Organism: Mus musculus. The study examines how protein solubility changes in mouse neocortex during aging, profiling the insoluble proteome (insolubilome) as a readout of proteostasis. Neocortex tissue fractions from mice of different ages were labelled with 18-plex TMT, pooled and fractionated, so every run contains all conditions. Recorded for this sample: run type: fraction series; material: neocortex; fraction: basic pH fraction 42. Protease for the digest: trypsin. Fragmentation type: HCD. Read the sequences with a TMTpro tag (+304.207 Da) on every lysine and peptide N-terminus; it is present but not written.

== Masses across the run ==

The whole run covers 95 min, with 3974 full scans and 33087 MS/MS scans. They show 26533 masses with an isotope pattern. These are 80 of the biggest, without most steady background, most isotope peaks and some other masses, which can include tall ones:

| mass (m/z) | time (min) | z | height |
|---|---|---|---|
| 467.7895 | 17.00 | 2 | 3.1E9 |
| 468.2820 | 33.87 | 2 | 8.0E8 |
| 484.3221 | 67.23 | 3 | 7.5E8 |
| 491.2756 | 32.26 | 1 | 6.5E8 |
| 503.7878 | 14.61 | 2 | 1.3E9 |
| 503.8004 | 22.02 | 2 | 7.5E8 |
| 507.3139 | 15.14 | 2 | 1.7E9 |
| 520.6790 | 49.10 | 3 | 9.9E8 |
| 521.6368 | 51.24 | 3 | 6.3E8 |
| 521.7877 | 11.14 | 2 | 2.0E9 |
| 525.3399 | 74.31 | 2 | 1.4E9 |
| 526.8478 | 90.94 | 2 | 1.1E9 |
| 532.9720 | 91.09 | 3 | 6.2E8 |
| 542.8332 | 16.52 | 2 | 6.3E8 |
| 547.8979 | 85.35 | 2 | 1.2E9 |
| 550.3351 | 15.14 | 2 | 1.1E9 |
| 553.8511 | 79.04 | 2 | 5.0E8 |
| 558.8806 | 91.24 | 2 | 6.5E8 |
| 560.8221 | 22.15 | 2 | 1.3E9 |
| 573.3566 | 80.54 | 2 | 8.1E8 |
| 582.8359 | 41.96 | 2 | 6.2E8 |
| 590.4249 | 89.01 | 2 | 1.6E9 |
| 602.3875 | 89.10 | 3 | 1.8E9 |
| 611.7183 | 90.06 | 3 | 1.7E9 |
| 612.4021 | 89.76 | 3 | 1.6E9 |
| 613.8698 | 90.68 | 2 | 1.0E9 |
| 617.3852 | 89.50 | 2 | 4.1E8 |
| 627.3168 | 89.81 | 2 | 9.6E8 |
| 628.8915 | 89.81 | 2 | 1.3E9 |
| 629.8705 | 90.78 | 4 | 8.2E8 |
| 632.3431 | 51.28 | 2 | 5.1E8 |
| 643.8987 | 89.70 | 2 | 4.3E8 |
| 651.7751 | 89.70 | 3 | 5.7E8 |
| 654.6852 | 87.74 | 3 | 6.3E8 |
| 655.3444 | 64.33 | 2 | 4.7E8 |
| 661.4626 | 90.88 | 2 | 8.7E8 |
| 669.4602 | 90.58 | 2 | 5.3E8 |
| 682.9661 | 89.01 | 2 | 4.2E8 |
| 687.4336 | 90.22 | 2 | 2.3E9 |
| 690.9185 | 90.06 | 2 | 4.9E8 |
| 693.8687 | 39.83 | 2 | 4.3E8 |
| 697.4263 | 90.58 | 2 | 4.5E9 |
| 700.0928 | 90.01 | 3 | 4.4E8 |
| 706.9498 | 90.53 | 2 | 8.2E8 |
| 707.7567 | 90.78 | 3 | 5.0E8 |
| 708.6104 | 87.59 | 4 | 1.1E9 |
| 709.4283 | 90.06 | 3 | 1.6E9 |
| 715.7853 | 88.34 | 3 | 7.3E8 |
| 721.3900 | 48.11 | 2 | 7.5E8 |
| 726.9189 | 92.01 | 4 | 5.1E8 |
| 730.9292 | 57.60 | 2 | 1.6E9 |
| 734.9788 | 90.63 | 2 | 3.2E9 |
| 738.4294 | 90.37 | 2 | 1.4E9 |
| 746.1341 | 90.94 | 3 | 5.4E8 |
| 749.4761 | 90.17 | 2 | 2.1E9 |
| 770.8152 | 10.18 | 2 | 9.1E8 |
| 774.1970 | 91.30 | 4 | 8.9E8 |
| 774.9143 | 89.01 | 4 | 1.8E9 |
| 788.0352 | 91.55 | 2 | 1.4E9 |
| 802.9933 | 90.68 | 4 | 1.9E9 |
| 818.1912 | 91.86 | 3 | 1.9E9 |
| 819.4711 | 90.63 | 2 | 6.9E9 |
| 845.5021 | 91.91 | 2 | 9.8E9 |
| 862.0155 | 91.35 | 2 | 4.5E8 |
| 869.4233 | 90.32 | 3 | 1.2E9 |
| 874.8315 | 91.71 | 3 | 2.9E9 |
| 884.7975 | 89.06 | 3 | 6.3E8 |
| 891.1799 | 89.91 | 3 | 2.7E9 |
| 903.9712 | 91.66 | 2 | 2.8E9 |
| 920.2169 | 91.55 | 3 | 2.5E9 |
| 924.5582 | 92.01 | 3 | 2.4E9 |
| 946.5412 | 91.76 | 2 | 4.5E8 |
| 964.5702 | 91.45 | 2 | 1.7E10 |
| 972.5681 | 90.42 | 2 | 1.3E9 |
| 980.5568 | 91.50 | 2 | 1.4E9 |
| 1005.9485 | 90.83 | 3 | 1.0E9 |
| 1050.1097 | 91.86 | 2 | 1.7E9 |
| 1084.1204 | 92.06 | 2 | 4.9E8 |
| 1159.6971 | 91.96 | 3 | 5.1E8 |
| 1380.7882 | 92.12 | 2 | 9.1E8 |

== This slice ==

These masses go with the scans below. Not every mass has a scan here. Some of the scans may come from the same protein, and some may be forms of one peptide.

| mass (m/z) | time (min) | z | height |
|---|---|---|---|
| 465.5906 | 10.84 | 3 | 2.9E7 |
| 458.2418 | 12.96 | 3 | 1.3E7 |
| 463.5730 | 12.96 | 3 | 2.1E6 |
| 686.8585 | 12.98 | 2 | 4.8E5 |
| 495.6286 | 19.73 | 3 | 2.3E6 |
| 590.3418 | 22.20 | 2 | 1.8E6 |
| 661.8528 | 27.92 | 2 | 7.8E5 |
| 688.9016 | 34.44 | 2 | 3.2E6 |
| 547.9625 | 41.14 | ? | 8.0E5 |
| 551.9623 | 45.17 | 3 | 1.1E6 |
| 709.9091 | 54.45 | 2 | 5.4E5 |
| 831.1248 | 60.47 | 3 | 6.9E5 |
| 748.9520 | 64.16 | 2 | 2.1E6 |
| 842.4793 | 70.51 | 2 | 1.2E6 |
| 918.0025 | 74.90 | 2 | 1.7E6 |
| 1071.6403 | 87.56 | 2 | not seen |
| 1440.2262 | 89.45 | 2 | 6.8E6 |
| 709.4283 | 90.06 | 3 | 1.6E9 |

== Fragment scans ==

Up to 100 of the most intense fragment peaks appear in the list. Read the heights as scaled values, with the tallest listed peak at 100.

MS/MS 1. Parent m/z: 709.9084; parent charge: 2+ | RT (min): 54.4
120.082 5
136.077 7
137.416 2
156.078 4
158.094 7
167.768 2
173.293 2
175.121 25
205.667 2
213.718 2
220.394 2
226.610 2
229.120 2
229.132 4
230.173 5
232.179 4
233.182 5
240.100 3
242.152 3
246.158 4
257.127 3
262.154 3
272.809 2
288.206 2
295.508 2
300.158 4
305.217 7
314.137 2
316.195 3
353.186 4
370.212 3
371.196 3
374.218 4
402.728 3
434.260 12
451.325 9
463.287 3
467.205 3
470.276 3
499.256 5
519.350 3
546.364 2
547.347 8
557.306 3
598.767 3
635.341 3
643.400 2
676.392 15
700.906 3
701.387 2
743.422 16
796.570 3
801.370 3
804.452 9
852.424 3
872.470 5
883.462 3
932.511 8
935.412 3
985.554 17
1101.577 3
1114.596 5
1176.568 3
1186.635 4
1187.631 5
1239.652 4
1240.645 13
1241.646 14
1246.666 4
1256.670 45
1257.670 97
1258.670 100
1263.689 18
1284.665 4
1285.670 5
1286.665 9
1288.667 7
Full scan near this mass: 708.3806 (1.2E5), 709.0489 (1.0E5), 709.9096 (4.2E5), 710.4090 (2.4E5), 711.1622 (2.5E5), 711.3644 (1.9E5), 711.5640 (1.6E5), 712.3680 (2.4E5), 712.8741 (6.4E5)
Labelled peaks: {"y(1)-NH3": 158.094, "y(1)": 175.121, "y(2)-NH3": 229.132, "y(2)": 246.158, "tag ion": 305.217, "int. LEQ-H2O": 353.186, "int. QQL": 370.212, "int. LEQ": 371.196, "y(3)": 374.218, "b(1)": 434.260, "y(4)-NH3": 470.276, "int. LEQQ": 499.256, "a(2)": 519.350, "b(2)": 547.347, "b(3)": 676.392, "precursor-H2O++": 700.906, "precursor-NH3++": 701.387, "y(6)": 743.422, "b(4)": 804.452, "y(7)": 872.470, "b(5)": 932.511, "y(8)": 985.554}
Matches: {"ELEQQLQAR": "secure"}
Protein: EF-hand calcium-binding domain-containing protein 4A (Cracr2b, Q80ZJ8)

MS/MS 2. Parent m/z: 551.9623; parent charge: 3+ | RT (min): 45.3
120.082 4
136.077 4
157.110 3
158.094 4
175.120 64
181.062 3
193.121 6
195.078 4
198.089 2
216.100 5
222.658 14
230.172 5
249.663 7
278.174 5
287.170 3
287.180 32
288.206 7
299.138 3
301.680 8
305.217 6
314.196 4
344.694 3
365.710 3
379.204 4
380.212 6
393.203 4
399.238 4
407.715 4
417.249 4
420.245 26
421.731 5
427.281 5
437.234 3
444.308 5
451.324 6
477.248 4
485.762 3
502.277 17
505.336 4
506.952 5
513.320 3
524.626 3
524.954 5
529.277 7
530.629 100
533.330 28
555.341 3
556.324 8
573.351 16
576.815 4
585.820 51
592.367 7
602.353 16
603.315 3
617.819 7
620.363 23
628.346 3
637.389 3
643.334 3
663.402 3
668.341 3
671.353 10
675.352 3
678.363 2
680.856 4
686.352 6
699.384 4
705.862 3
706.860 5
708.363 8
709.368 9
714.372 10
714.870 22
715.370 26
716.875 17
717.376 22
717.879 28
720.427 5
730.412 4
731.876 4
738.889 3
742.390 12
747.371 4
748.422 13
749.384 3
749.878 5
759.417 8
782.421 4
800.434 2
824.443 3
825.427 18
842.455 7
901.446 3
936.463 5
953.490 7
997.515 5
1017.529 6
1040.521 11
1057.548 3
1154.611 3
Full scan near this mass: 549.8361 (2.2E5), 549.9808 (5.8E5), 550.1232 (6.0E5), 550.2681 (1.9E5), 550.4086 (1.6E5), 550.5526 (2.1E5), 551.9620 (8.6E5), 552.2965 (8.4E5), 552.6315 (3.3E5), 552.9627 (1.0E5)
Labelled peaks: {"y(1)-H2O": 157.110, "y(1)-NH3": 158.094, "y(1)": 175.120, "y(3)++": 222.658, "y(4)-H2O++": 278.174, "y(4)++": 287.180, "tag ion": 305.217, "y(2)-NH3": 314.196, "y(5)++": 344.694, "y(6)++": 380.212, "int. ELR": 399.238, "b(1)": 420.245, "y(3)-NH3": 427.281, "y(3)": 444.308, "a(2)": 505.336, "precursor-CH4SO+++": 530.629, "b(2)": 533.330, "y(4)-H2O": 555.341, "y(4)-NH3": 556.324, "y(4)": 573.351, "y(10)-CH4SO++": 585.820, "a(3)": 592.367, "b(3)-H2O": 602.353, "y(10)++": 617.819, "b(3)": 620.363, "y(5)-NH3": 671.353, "a(4)": 720.427, "b(4)-H2O": 730.412, "y(6)-NH3": 742.390, "b(4)": 748.422, "y(6)": 759.417, "y(7)-CH4SO": 842.455, "b(7)-CH4SO": 1017.529, "y(9)-CH4SO": 1057.548}
Matches: {"DLSQM[Oxidation]ADELRR": "secure"}
Protein: N-terminal amino-acid N(alpha)-acetyltransferase NatA (Naa12, Q9CQX6)

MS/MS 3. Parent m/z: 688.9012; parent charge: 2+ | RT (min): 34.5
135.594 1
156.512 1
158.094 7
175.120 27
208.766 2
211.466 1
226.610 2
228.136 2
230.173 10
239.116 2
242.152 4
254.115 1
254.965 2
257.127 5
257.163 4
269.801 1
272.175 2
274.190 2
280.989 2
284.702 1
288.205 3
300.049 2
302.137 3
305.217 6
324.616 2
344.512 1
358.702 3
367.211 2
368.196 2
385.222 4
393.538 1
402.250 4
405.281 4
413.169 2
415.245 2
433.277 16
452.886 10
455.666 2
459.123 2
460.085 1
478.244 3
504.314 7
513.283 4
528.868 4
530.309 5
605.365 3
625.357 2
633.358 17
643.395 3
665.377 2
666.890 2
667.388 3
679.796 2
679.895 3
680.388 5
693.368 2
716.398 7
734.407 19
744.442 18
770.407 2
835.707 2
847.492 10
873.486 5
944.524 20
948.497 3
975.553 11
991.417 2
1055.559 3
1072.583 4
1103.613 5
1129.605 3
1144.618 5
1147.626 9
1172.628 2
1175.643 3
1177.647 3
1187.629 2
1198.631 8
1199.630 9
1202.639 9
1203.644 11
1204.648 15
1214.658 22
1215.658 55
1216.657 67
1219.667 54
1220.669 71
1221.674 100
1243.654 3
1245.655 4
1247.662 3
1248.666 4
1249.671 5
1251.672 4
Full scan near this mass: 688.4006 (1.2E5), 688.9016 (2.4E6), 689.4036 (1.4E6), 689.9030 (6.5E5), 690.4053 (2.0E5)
Labelled peaks: {"y(1)-NH3": 158.094, "y(1)": 175.120, "y(2)-NH3": 257.163, "y(2)": 274.190, "int. AET": 302.137, "tag ion": 305.217, "y(3)-NH3": 385.222, "y(3)": 402.250, "a(1)": 405.281, "b(1)": 433.277, "b(2)": 504.314, "y(4)-NH3": 513.283, "y(4)": 530.309, "a(3)": 605.365, "b(3)": 633.358, "y(5)": 643.395, "precursor-H2O++": 679.895, "precursor-NH3++": 680.388, "b(4)-H2O": 716.398, "b(4)": 734.407, "y(6)": 744.442, "b(5)": 847.492, "y(7)": 873.486, "y(8)": 944.524, "b(6)": 975.553, "b(7)": 1103.613}
Matches: {"QAETLQQVR": "secure"}
Protein: Rab GTPase-binding effector protein 2 (Rabep2, Q91WG2)

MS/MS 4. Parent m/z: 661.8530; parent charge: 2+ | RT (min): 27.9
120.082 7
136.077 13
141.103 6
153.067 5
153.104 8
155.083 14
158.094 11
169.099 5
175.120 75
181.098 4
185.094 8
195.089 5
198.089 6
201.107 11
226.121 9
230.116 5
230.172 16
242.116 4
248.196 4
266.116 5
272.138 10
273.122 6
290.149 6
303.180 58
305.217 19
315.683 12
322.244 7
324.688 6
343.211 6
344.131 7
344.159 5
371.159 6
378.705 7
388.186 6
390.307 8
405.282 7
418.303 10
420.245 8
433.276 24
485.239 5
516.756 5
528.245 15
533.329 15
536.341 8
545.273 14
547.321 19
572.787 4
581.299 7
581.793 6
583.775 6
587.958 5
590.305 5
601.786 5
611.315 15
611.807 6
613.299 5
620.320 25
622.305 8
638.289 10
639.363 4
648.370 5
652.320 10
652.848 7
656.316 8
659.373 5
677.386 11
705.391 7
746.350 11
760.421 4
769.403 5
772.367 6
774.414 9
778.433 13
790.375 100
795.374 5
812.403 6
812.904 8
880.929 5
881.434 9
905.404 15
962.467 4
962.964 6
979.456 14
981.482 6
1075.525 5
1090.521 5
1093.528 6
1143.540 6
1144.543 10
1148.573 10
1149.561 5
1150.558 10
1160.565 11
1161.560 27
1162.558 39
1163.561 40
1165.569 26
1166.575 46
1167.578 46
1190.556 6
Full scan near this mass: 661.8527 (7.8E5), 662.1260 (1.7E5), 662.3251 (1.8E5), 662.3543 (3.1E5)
Labelled peaks: {"y(1)-NH3": 158.094, "y(1)": 175.120, "y(2)-H2O": 272.138, "y(2)-NH3": 273.122, "y(2)": 290.149, "tag ion": 305.217, "y(3)-NH3": 344.159, "int. PSAD": 371.159, "a(1)": 390.307, "b(1)": 418.303, "y(5)-NH3": 528.245, "b(2)": 533.329, "y(5)": 545.273, "precursor-H2O++": 652.848, "b(4)-H2O": 659.373, "b(4)": 677.386, "b(5)-H2O": 760.421, "y(8)-H2O": 772.367, "b(5)": 778.433, "y(8)": 790.375, "y(9)": 905.404}
Matches: {"IDGSTPSADR": "secure"}
Protein: SWI/SNF-related matrix-associated actin-dependent regulator of chromatin subfamily A-like protein 1 (Smarcal1, Q8BJL0)

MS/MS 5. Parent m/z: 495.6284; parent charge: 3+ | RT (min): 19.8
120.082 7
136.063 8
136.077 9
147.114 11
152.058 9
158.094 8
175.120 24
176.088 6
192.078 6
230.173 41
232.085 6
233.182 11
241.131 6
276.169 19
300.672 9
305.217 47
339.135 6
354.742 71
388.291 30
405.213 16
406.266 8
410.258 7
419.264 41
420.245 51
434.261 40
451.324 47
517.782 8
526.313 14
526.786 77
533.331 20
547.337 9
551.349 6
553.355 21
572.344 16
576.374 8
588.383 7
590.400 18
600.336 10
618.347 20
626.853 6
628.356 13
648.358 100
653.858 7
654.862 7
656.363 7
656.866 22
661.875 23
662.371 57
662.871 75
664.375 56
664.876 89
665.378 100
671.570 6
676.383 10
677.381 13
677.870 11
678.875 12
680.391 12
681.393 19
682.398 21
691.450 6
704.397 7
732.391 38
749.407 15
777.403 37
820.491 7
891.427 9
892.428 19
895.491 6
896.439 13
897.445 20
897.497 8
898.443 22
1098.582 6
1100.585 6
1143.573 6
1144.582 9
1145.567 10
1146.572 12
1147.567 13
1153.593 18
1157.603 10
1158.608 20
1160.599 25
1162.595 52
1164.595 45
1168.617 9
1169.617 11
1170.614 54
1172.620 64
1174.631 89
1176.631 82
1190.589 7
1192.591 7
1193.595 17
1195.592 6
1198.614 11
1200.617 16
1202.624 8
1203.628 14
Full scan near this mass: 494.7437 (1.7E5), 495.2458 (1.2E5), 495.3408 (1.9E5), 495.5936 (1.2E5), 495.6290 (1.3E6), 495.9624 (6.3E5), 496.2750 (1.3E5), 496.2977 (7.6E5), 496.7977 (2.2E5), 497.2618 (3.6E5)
Labelled peaks: {"tag ion": 305.217, "y(3)++": 354.742, "a(1)": 406.266, "y(4)-H2O++": 410.258, "y(4)++": 419.264, "b(1)": 434.261, "y(1)": 451.324, "b(6)++": 517.782, "y(6)++": 526.313, "b(2)": 533.331, "y(2)-NH3": 590.400, "b(3)": 648.358, "y(3)-NH3": 691.450, "a(4)": 749.407, "b(4)": 777.403, "y(4)-NH3": 820.491}
Matches: {"EVDETRK": "probable"}
Protein: Prefoldin subunit 2 (Pfdn2, O70591)

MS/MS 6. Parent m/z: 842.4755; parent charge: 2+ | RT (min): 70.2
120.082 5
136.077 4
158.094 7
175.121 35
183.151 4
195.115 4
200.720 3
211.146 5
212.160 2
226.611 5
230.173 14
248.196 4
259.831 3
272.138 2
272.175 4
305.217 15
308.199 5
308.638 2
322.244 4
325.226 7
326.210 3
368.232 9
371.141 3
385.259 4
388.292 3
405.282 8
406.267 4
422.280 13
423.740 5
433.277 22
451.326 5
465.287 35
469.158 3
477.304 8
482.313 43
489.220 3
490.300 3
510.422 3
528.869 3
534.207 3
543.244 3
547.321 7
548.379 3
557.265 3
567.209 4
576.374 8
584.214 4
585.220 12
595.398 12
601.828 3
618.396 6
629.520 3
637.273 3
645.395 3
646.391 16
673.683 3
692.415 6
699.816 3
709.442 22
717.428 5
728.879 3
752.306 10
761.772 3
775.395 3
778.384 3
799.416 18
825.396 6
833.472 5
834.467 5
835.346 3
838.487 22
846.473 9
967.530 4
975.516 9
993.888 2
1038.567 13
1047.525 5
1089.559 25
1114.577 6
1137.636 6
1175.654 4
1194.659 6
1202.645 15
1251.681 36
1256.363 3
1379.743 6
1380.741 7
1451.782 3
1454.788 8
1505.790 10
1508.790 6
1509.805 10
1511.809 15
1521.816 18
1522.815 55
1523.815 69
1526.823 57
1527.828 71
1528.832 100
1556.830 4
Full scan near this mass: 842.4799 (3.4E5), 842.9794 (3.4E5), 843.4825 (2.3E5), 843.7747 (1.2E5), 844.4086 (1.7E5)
Labelled peaks: {"y(1)-NH3": 158.094, "y(1)": 175.121, "tag ion": 305.217, "int. LPP": 308.199, "y(3)-NH3": 368.232, "y(3)": 385.259, "a(1)": 405.282, "b(1)": 433.277, "y(4)-NH3": 465.287, "y(4)": 482.313, "b(2)": 490.300, "b(3)": 547.321, "y(5)": 595.398, "a(4)": 618.396, "b(4)": 646.391, "y(6)-NH3": 692.415, "y(6)": 709.442, "b(5)": 717.428, "precursor-H2O++": 833.472, "y(7)": 838.487, "b(6)": 846.473, "y(8)": 967.530, "b(7)": 975.516, "y(9)": 1038.567, "b(8)": 1089.559, "y(10)": 1137.636, "y(11)": 1194.659, "b(9)": 1202.645, "y(12)": 1251.681}
Matches: {"QGGVAEENLPPIR": "secure"}
Protein: RNA polymerase II-associated protein 3 (Rpap3, Q9D706)

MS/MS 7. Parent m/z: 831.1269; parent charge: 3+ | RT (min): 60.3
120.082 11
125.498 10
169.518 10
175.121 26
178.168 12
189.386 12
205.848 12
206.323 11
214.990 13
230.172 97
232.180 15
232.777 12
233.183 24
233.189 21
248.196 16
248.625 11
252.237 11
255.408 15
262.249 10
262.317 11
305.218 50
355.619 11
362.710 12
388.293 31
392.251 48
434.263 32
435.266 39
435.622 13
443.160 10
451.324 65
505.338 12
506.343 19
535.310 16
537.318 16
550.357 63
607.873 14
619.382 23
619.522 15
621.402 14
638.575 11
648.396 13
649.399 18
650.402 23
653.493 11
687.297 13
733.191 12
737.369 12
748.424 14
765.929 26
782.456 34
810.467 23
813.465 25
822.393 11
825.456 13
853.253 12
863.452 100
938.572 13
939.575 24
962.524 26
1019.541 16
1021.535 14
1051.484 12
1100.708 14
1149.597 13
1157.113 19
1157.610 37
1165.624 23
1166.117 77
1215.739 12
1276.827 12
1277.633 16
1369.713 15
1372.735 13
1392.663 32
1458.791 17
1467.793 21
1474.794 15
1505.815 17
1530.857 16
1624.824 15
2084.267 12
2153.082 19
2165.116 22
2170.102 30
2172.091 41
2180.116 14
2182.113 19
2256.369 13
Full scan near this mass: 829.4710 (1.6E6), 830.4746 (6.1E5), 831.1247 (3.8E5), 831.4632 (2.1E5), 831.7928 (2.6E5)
Labelled peaks: {"tag ion": 305.218, "b(1)": 392.251, "y(1)": 451.324, "b(2)": 505.338, "y(4)++": 550.357, "y(5)++": 607.873, "b(3)": 619.382, "b(4)": 748.424, "precursor-NH3+++": 825.456, "b(5)": 863.452, "b(6)": 962.524, "b(7)": 1019.541, "b(9)": 1277.633, "b(10)": 1392.663}
Matches: {"SLNEDVGEEDSEKK": "secure"}
Protein: Regulator of G-protein signaling 12 (Rgs12, Q8CGE9)

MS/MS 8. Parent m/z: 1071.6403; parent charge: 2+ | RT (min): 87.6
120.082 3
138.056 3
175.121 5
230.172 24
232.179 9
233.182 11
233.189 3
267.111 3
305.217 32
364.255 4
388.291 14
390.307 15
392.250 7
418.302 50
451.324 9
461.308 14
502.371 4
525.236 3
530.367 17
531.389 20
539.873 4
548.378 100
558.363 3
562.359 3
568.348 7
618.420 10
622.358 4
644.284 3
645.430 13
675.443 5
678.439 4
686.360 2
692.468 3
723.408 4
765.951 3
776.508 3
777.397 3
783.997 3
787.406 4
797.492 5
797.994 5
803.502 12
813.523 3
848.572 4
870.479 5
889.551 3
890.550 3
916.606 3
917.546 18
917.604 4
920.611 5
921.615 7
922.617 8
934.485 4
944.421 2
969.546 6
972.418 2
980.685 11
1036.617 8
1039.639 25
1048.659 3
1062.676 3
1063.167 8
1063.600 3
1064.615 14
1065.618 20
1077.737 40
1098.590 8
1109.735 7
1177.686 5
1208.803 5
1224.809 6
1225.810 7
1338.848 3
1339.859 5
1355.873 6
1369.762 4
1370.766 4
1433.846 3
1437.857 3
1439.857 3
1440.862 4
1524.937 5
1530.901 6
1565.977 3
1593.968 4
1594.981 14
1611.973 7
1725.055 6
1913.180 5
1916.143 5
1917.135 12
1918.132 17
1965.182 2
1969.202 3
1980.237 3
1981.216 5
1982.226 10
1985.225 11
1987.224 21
Labelled peaks: {"F immonium": 120.082, "tag ion": 305.217, "a(1)": 364.255, "b(1)": 392.250, "y(1)": 451.324, "y(2)-H2O": 530.367, "y(2)": 548.378, "b(3)-CH4SO": 622.358, "y(6)++": 678.439, "b(3)": 686.360, "b(4)-CH4SO": 723.408, "b(4)": 787.406, "b(5)-CH4SO": 870.479, "b(5)": 934.485, "b(6)-CH4SO": 969.546, "y(3)": 980.685, "precursor-CH4SO++": 1039.639, "b(7)-CH4SO": 1098.590, "y(4)": 1109.735, "y(5)": 1208.803, "y(6)-NH3": 1338.848, "y(6)": 1355.873, "b(8)-CH4SO": 1530.901}
Matches: {"SM[Oxidation]FTFVEKPK": "secure"}
Protein: Synaptopodin (Synpo, Q8CC35)

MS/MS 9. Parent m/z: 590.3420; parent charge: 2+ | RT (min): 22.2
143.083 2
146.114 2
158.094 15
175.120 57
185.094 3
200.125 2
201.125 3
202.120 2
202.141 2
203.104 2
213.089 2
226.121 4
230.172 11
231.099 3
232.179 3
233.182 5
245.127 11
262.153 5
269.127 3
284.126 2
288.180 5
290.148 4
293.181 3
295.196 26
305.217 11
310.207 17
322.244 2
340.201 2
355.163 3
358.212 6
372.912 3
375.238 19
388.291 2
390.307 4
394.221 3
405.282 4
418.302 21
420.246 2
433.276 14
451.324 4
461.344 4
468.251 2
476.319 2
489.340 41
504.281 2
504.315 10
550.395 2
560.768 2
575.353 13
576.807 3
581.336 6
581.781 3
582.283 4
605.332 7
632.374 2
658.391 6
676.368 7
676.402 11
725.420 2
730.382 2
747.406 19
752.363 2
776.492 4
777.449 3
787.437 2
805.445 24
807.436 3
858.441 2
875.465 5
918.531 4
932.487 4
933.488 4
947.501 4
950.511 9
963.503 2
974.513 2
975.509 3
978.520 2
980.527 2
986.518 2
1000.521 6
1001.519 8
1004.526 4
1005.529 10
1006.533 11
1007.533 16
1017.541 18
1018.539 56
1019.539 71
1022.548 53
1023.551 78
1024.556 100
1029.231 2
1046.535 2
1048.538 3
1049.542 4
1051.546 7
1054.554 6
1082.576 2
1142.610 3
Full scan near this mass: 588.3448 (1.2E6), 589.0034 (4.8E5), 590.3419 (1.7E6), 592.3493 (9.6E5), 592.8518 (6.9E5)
Labelled peaks: {"y(1)-NH3": 158.094, "y(1)": 175.120, "y(2)-NH3": 245.127, "y(2)": 262.153, "tag ion": 305.217, "y(3)-NH3": 358.212, "y(3)": 375.238, "a(1)": 405.282, "b(1)": 433.276, "a(2)": 476.319, "y(4)": 504.281, "b(2)": 504.315, "b(3)": 575.353, "precursor-H2O++": 581.336, "y(5)": 605.332, "b(4)-H2O": 658.391, "y(6)": 676.368, "b(4)": 676.402, "y(7)-NH3": 730.382, "y(7)": 747.406, "a(5)": 777.449, "b(5)-H2O": 787.437, "b(5)": 805.445, "b(6)": 918.531}
Matches: {"QAATELSR": "secure"}
Protein: RNA polymerase II-associated protein 3 (Rpap3, Q9D706)

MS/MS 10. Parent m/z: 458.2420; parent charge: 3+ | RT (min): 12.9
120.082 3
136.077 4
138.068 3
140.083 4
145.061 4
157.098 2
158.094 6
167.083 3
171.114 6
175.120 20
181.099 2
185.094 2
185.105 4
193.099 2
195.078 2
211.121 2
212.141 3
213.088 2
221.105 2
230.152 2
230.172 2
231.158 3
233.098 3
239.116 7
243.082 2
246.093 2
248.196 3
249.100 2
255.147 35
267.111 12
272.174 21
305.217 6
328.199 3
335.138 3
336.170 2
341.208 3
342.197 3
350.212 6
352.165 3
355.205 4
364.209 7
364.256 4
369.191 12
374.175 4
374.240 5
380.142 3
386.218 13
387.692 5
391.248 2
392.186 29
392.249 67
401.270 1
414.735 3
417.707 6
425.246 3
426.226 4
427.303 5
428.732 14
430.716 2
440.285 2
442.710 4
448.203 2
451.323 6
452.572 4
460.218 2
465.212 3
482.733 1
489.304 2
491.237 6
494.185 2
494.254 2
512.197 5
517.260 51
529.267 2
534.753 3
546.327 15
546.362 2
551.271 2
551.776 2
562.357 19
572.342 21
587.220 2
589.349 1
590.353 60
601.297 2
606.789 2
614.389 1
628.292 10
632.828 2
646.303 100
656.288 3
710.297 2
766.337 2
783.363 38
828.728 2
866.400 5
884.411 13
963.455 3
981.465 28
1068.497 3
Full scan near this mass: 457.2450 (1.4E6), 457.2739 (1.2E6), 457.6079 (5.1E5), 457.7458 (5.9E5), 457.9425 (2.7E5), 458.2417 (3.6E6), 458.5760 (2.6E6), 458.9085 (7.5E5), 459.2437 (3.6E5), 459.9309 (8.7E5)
Labelled peaks: {"y(1)-NH3": 158.094, "y(1)": 175.120, "int. TH-CO": 211.121, "int. TH-H2O": 221.105, "int. TH": 239.116, "int. MN": 246.093, "int. HE-H2O": 249.100, "y(2)-NH3": 255.147, "int. HE": 267.111, "y(2)": 272.174, "tag ion": 305.217, "int. PTH": 336.170, "b(4)-H2O++": 355.205, "b(4)++": 364.209, "a(1)": 364.256, "y(3)-NH3": 369.191, "y(3)": 386.218, "y(6)++": 392.186, "b(1)": 392.249, "b(5)++": 428.732, "y(7)++": 442.710, "int. PTHE": 465.212, "b(2)": 489.304, "y(8)++": 491.237, "b(6)++": 494.254, "int. HEMN": 512.197, "y(4)": 517.260, "b(7)++": 551.271, "b(7)++ isotope": 551.776, "a(3)": 562.357, "b(3)-H2O": 572.342, "b(3)": 590.353, "y(5)-H2O": 628.292, "y(5)": 646.303, "int. PTHEMN": 710.297, "y(6)-NH3": 766.337, "y(6)": 783.363, "y(7)-H2O": 866.400, "y(7)": 884.411, "y(8)-H2O": 963.455, "y(8)": 981.465}
Matches: {"SPTHEMNPR": "secure"}
Protein: Opalin (Opalin, Q7M750)

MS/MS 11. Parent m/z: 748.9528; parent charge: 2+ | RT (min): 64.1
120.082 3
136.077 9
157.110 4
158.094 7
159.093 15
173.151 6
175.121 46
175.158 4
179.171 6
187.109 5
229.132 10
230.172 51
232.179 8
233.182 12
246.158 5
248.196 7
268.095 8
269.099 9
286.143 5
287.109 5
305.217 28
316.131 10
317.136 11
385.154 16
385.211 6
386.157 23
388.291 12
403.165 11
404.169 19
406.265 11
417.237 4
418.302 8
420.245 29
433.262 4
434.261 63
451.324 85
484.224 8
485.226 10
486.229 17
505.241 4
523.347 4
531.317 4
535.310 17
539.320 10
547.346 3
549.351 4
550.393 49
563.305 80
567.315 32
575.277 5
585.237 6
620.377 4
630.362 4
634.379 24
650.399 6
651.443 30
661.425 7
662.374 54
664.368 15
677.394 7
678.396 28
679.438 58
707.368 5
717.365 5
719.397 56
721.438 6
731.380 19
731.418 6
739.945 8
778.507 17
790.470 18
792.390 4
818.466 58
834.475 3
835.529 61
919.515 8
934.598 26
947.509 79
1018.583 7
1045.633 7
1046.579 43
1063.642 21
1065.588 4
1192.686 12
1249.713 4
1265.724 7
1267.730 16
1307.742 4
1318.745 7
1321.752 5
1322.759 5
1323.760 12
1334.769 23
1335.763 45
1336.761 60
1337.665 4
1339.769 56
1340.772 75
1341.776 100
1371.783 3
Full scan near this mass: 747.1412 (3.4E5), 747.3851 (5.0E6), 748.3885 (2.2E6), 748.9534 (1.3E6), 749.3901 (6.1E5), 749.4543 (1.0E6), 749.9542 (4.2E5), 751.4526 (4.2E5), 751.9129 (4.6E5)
Labelled peaks: {"int. EVG": 286.143, "tag ion": 305.217, "int. EVGV": 385.211, "a(1)": 406.265, "b(1)": 434.261, "y(1)": 451.324, "a(2)": 535.310, "y(2)": 550.393, "b(2)": 563.305, "a(3)": 634.379, "y(3)-H2O": 661.425, "b(3)": 662.374, "y(3)": 679.438, "b(4)": 719.397, "precursor-H2O++": 739.945, "y(4)": 778.507, "a(5)": 790.470, "b(5)": 818.466, "y(5)": 835.529, "a(6)": 919.515, "y(6)": 934.598, "b(6)": 947.509, "a(7)": 1018.583, "y(7)-H2O": 1045.633, "b(7)": 1046.579, "y(7)": 1063.642}
Matches: {"EEVGVEVK": "secure"}
Protein: F-box only protein 21 (Fbxo21, Q8VDH1)

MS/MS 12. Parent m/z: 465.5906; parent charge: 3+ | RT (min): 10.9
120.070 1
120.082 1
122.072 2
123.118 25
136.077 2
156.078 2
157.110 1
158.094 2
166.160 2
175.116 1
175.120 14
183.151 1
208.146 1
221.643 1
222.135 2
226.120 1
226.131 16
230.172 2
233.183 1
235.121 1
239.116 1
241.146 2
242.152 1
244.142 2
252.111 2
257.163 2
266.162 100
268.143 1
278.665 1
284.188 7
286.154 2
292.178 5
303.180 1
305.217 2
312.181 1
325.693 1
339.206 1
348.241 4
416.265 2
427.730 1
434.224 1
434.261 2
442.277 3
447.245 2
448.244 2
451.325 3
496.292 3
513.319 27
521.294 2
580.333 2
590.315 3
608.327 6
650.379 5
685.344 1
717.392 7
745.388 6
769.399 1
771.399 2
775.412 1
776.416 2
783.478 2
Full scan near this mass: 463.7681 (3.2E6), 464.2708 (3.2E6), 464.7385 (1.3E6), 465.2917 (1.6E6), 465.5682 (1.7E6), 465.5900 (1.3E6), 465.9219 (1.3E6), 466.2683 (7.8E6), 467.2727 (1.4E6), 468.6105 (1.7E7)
Labelled peaks: {"y(1)-H2O": 157.110, "y(1)-NH3": 158.094, "y(1)": 175.120, "y(4)++": 257.163, "y(2)-NH3": 286.154, "y(2)": 303.180, "tag ion": 305.217, "y(5)++": 325.693, "int. PLQ": 339.206, "y(3)": 416.265, "b(1)": 434.261, "y(4)-NH3": 496.292, "y(4)": 513.319, "b(2)": 521.294, "a(3)": 580.333, "b(3)-H2O": 590.315, "b(3)": 608.327, "y(5)": 650.379, "a(4)": 717.392, "b(4)": 745.388}
Matches: {"ESSHHPLQR": "secure"}
Protein: Protein phosphatase 1 regulatory subunit 29 (Elfn2, Q68FM6)

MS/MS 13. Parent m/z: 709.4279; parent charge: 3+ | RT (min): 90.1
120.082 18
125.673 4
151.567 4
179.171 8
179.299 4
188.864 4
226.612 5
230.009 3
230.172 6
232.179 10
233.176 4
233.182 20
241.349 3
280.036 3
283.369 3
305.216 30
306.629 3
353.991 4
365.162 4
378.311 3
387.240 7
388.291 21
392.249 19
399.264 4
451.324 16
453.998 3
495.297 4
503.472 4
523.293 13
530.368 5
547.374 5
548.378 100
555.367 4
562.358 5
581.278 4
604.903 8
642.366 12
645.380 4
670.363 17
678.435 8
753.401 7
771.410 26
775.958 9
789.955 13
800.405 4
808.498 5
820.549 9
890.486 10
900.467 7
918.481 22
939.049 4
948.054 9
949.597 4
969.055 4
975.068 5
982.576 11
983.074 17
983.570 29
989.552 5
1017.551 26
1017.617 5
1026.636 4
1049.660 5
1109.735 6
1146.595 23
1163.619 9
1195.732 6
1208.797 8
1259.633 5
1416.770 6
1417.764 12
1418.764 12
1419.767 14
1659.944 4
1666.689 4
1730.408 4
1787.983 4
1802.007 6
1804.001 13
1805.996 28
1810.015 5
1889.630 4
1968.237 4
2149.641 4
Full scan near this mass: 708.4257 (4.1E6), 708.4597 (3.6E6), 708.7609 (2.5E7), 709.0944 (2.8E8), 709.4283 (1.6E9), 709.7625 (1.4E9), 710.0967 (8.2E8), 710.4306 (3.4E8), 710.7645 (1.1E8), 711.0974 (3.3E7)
Compared with scan 8, this peptide measures about 16.00 Da lighter. Recurring here: that scan's b(1), y(1), y(2), y(4), y(5) and y(6)++. Moved by the same mass: scan 8's b(3) to 670.363, b(4) to 771.410, b(5) to 918.481.
Labelled peaks: {"F immonium": 120.082, "tag ion": 305.216, "b(1)": 392.249, "y(1)": 451.324, "a(2)": 495.297, "b(2)": 523.293, "y(2)-H2O": 530.368, "y(2)": 548.378, "y(4)++": 555.367, "int. EK": 562.358, "y(5)++": 604.903, "a(3)": 642.366, "b(3)": 670.363, "y(6)++": 678.435, "b(4)-H2O": 753.401, "b(4)": 771.410, "b(8)++": 789.955, "int. FVEK": 808.498, "a(5)": 890.486, "b(5)-H2O": 900.467, "b(5)": 918.481, "a(6)": 989.552, "b(6)": 1017.551, "y(4)": 1109.735, "b(7)": 1146.595, "y(5)": 1208.797}
Matches: {"SMFTFVEKPK": "secure"}
Protein: Synaptopodin (Synpo, Q8CC35)

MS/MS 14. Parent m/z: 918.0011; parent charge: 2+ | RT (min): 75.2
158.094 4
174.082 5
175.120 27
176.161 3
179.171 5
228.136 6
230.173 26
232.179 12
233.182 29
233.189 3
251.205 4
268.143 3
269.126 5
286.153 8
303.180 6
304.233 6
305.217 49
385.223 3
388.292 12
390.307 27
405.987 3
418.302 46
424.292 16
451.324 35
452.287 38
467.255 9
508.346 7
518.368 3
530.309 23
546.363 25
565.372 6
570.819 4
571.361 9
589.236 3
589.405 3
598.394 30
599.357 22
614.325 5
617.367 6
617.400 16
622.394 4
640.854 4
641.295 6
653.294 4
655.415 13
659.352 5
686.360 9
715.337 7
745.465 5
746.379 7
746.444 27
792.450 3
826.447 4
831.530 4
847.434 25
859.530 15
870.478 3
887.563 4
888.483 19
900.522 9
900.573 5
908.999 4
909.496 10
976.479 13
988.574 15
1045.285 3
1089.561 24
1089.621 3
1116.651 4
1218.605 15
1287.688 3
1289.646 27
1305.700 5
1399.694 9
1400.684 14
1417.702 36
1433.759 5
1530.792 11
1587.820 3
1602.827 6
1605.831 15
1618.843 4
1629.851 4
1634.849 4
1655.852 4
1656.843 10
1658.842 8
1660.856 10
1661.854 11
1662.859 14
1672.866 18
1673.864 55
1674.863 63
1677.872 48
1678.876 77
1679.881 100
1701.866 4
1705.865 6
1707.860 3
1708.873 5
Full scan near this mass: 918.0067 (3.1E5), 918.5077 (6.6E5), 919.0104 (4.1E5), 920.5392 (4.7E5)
Labelled peaks: {"y(1)-NH3": 158.094, "y(1)": 175.120, "y(2)-NH3": 286.153, "y(2)": 303.180, "tag ion": 305.217, "y(3)-NH3": 385.223, "a(1)": 390.307, "b(1)": 418.302, "a(2)": 518.368, "y(4)": 530.309, "b(2)": 546.363, "a(3)": 589.405, "b(3)": 617.400, "y(5)": 659.352, "y(6)": 746.379, "b(4)": 746.444, "a(5)": 831.530, "y(7)": 847.434, "b(5)": 859.530, "precursor-H2O++": 908.999, "precursor-NH3++": 909.496, "y(8)": 976.479, "b(6)": 988.574, "y(9)": 1089.561, "b(7)": 1089.621, "y(10)": 1218.605, "b(9)-H2O": 1287.688, "y(11)": 1289.646, "b(9)": 1305.700, "y(12)-H2O": 1399.694, "y(12)-NH3": 1400.684, "y(12)": 1417.702, "b(10)": 1433.759}
Matches: {"LQAELETSEQVQR": "secure"}
Protein: Rab GTPase-binding effector protein 2 (Rabep2, Q91WG2)

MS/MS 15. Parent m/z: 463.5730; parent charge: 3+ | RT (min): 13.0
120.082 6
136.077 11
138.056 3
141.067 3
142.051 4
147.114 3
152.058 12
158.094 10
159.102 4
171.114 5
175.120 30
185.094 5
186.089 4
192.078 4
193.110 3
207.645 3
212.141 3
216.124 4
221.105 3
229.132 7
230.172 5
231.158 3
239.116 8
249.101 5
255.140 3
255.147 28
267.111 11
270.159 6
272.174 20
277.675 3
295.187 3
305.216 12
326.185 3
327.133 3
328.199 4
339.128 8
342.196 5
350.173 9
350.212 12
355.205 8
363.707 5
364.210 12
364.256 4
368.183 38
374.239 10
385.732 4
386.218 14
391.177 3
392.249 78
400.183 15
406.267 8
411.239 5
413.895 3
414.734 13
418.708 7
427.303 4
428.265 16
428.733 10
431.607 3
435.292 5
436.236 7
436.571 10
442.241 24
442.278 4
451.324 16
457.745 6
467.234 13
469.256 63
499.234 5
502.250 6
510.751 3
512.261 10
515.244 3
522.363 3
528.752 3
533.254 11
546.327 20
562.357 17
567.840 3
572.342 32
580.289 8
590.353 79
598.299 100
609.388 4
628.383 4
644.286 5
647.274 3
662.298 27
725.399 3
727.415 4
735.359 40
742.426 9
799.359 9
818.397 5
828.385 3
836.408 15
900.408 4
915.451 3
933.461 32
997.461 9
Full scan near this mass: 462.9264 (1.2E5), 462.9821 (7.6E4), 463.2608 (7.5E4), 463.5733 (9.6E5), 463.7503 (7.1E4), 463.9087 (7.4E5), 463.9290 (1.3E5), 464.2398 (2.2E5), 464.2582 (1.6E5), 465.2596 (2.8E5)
Relative to scan 10, this peptide measures about 15.99 Da heavier. The peaks in common include that scan's b(1), b(3), b(4)++, b(5)++, y(1), y(2) and y(3). Shifted by that mass, divided by the ion's charge: scan 10's b(6)++ to 502.250, y(4) to 533.254, y(5) to 662.298, y(6) to 799.359, y(6)++ to 400.183.
Labelled peaks: {"y(1)-NH3": 158.094, "y(1)": 175.120, "y(2)-NH3": 255.147, "y(2)": 272.174, "tag ion": 305.216, "b(4)-H2O++": 355.205, "b(4)++": 364.210, "a(1)": 364.256, "y(6)-CH4SO++": 368.183, "y(3)": 386.218, "y(6)-H2O++": 391.177, "b(1)": 392.249, "y(6)++": 400.183, "b(5)++": 428.733, "precursor-CH4SO+++": 442.241, "y(8)-CH4SO++": 467.234, "y(4)-CH4SO": 469.256, "y(8)++": 499.234, "b(6)++": 502.250, "y(4)-H2O": 515.244, "y(4)": 533.254, "a(3)": 562.357, "b(3)-H2O": 572.342, "b(3)": 590.353, "y(5)-CH4SO": 598.299, "y(5)-H2O": 644.286, "y(5)": 662.298, "b(4)": 727.415, "y(6)-CH4SO": 735.359, "y(6)": 799.359, "y(7)-CH4SO": 836.408, "y(7)": 900.408, "y(8)-CH4SO": 933.461, "y(8)": 997.461}
Matches: {"SPTHEM[Oxidation]NPR": "secure"}
Protein: Opalin (Opalin, Q7M750)

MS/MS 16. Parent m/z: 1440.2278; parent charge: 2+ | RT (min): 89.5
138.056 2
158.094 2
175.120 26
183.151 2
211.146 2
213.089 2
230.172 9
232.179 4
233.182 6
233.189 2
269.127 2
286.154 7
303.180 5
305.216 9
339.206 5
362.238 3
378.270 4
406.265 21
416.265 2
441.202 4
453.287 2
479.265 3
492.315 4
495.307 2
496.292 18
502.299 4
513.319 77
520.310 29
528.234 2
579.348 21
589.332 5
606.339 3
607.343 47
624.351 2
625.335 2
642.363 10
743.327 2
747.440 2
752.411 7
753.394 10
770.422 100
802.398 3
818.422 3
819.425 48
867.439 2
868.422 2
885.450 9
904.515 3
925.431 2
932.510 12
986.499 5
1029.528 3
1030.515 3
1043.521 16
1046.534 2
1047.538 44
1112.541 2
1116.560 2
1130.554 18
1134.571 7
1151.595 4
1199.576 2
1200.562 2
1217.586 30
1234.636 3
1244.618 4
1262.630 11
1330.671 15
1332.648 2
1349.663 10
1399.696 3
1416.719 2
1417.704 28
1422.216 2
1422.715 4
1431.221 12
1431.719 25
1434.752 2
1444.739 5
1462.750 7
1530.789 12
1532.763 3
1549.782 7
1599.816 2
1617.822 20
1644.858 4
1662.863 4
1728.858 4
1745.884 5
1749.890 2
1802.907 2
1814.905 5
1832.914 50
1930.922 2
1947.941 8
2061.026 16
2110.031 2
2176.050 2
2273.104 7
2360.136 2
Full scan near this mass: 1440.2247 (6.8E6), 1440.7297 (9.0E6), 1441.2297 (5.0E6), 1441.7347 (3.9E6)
Labelled peaks: {"y(1)-NH3": 158.094, "y(1)": 175.120, "int. PL-CO": 183.151, "int. PL": 211.146, "int. PD": 213.089, "y(2)-NH3": 286.154, "y(2)": 303.180, "tag ion": 305.216, "int. PLQ": 339.206, "a(1)": 378.270, "b(1)": 406.265, "y(3)": 416.265, "int. PDLD": 441.202, "a(2)": 492.315, "y(4)-H2O": 495.307, "y(4)-NH3": 496.292, "b(2)-H2O": 502.299, "y(4)": 513.319, "b(2)": 520.310, "int. PDLDS": 528.234, "a(3)": 579.348, "b(3)-H2O": 589.332, "b(3)": 607.343, "y(5)-H2O": 624.351, "y(5)-NH3": 625.335, "y(5)": 642.363, "y(6)-H2O": 752.411, "y(6)-NH3": 753.394, "y(6)": 770.422, "b(5)-NH3": 802.398, "b(5)": 819.425, "y(7)-H2O": 867.439, "y(7)-NH3": 868.422, "y(7)": 885.450, "a(6)": 904.515, "b(6)": 932.510, "y(8)": 986.499, "b(7)-H2O": 1029.528, "b(7)-NH3": 1030.515, "y(9)": 1043.521, "b(7)": 1047.538, "y(10)-H2O": 1112.541, "b(8)-H2O": 1116.560, "y(10)": 1130.554, "b(8)": 1134.571, "y(11)-H2O": 1199.576, "y(11)-NH3": 1200.562, "y(11)": 1217.586, "a(9)": 1234.636, "b(9)-H2O": 1244.618, "b(9)": 1262.630, "y(12)": 1330.671, "b(10)": 1349.663, "y(13)-H2O": 1399.696, "y(13)": 1417.704, "precursor-H2O++": 1431.221, "precursor-NH3++": 1431.719, "a(11)": 1434.752, "b(11)-H2O": 1444.739, "b(11)": 1462.750, "y(14)": 1530.789, "b(12)-NH3": 1532.763, "b(12)": 1549.782, "y(15)-H2O": 1599.816, "y(15)": 1617.822, "b(13)-H2O": 1644.858, "b(13)": 1662.863, "y(16)-NH3": 1728.858, "y(16)": 1745.884, "b(14)": 1749.890, "y(17)-H2O": 1814.905, "y(17)": 1832.914, "y(18)-NH3": 1930.922, "y(18)": 1947.941, "y(19)": 2061.026, "b(18)": 2110.031, "y(20)": 2176.050, "y(21)": 2273.104, "y(22)": 2360.136}
Matches: {"TNSPDLDSQSLSLSSGTDQEPLQR": "secure"}
Protein: Isoform 4 of Actin-binding LIM protein 2 (Ablim2, Q8BL65-4) (or a close relative)

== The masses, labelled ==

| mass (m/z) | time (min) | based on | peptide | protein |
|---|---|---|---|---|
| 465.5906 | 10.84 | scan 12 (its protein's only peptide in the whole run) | ESSHHPLQR | Elfn2 (rests on one peptide) |
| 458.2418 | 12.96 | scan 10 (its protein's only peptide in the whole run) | SPTHEMNPR | Opalin (rests on one peptide) |
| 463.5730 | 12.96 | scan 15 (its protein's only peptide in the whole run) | SPTHEM[Oxidation]NPR | Opalin (rests on one peptide) |
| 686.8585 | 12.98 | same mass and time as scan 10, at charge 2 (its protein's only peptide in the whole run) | SPTHEMNPR | Opalin (rests on one peptide) |
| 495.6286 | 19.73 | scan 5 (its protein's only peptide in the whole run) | EVDETRK | Pfdn2 (rests on one peptide) |
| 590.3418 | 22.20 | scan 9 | QAATELSR | Rpap3 |
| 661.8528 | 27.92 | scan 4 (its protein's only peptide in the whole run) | IDGSTPSADR | Smarcal1 (rests on one peptide) |
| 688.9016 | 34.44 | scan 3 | QAETLQQVR | Rabep2 |
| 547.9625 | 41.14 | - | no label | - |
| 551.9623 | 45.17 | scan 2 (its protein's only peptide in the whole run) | DLSQM[Oxidation]ADELRR | Naa12 (rests on one peptide) |
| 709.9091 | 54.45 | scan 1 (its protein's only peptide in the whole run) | ELEQQLQAR | Cracr2b (rests on one peptide) |
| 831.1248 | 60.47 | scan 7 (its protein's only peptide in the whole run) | SLNEDVGEEDSEKK | Rgs12 (rests on one peptide) |
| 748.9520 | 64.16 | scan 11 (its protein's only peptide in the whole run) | EEVGVEVK | Fbxo21 (rests on one peptide) |
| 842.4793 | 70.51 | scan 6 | QGGVAEENLPPIR | Rpap3 |
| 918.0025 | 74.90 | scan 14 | LQAELETSEQVQR | Rabep2 |
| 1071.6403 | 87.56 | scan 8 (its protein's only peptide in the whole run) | SM[Oxidation]FTFVEKPK | Synpo (rests on one peptide) |
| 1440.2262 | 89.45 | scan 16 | TNSPDLDSQSLSLSSGTDQEPLQR | Ablim2 (or a close relative) |
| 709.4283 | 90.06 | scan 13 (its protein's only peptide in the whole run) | SMFTFVEKPK | Synpo (rests on one peptide) |

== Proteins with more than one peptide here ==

- Scans 3 and 14: 2 peptides of Rab GTPase-binding effector protein 2 (Rabep2, Q91WG2). These scans cover residues 499-511 and 529-537 of its 554 residues.
- Scans 6 and 9: 2 peptides of RNA polymerase II-associated protein 3 (Rpap3, Q9D706). These scans cover residues 45-57 and 387-394 of its 660 residues.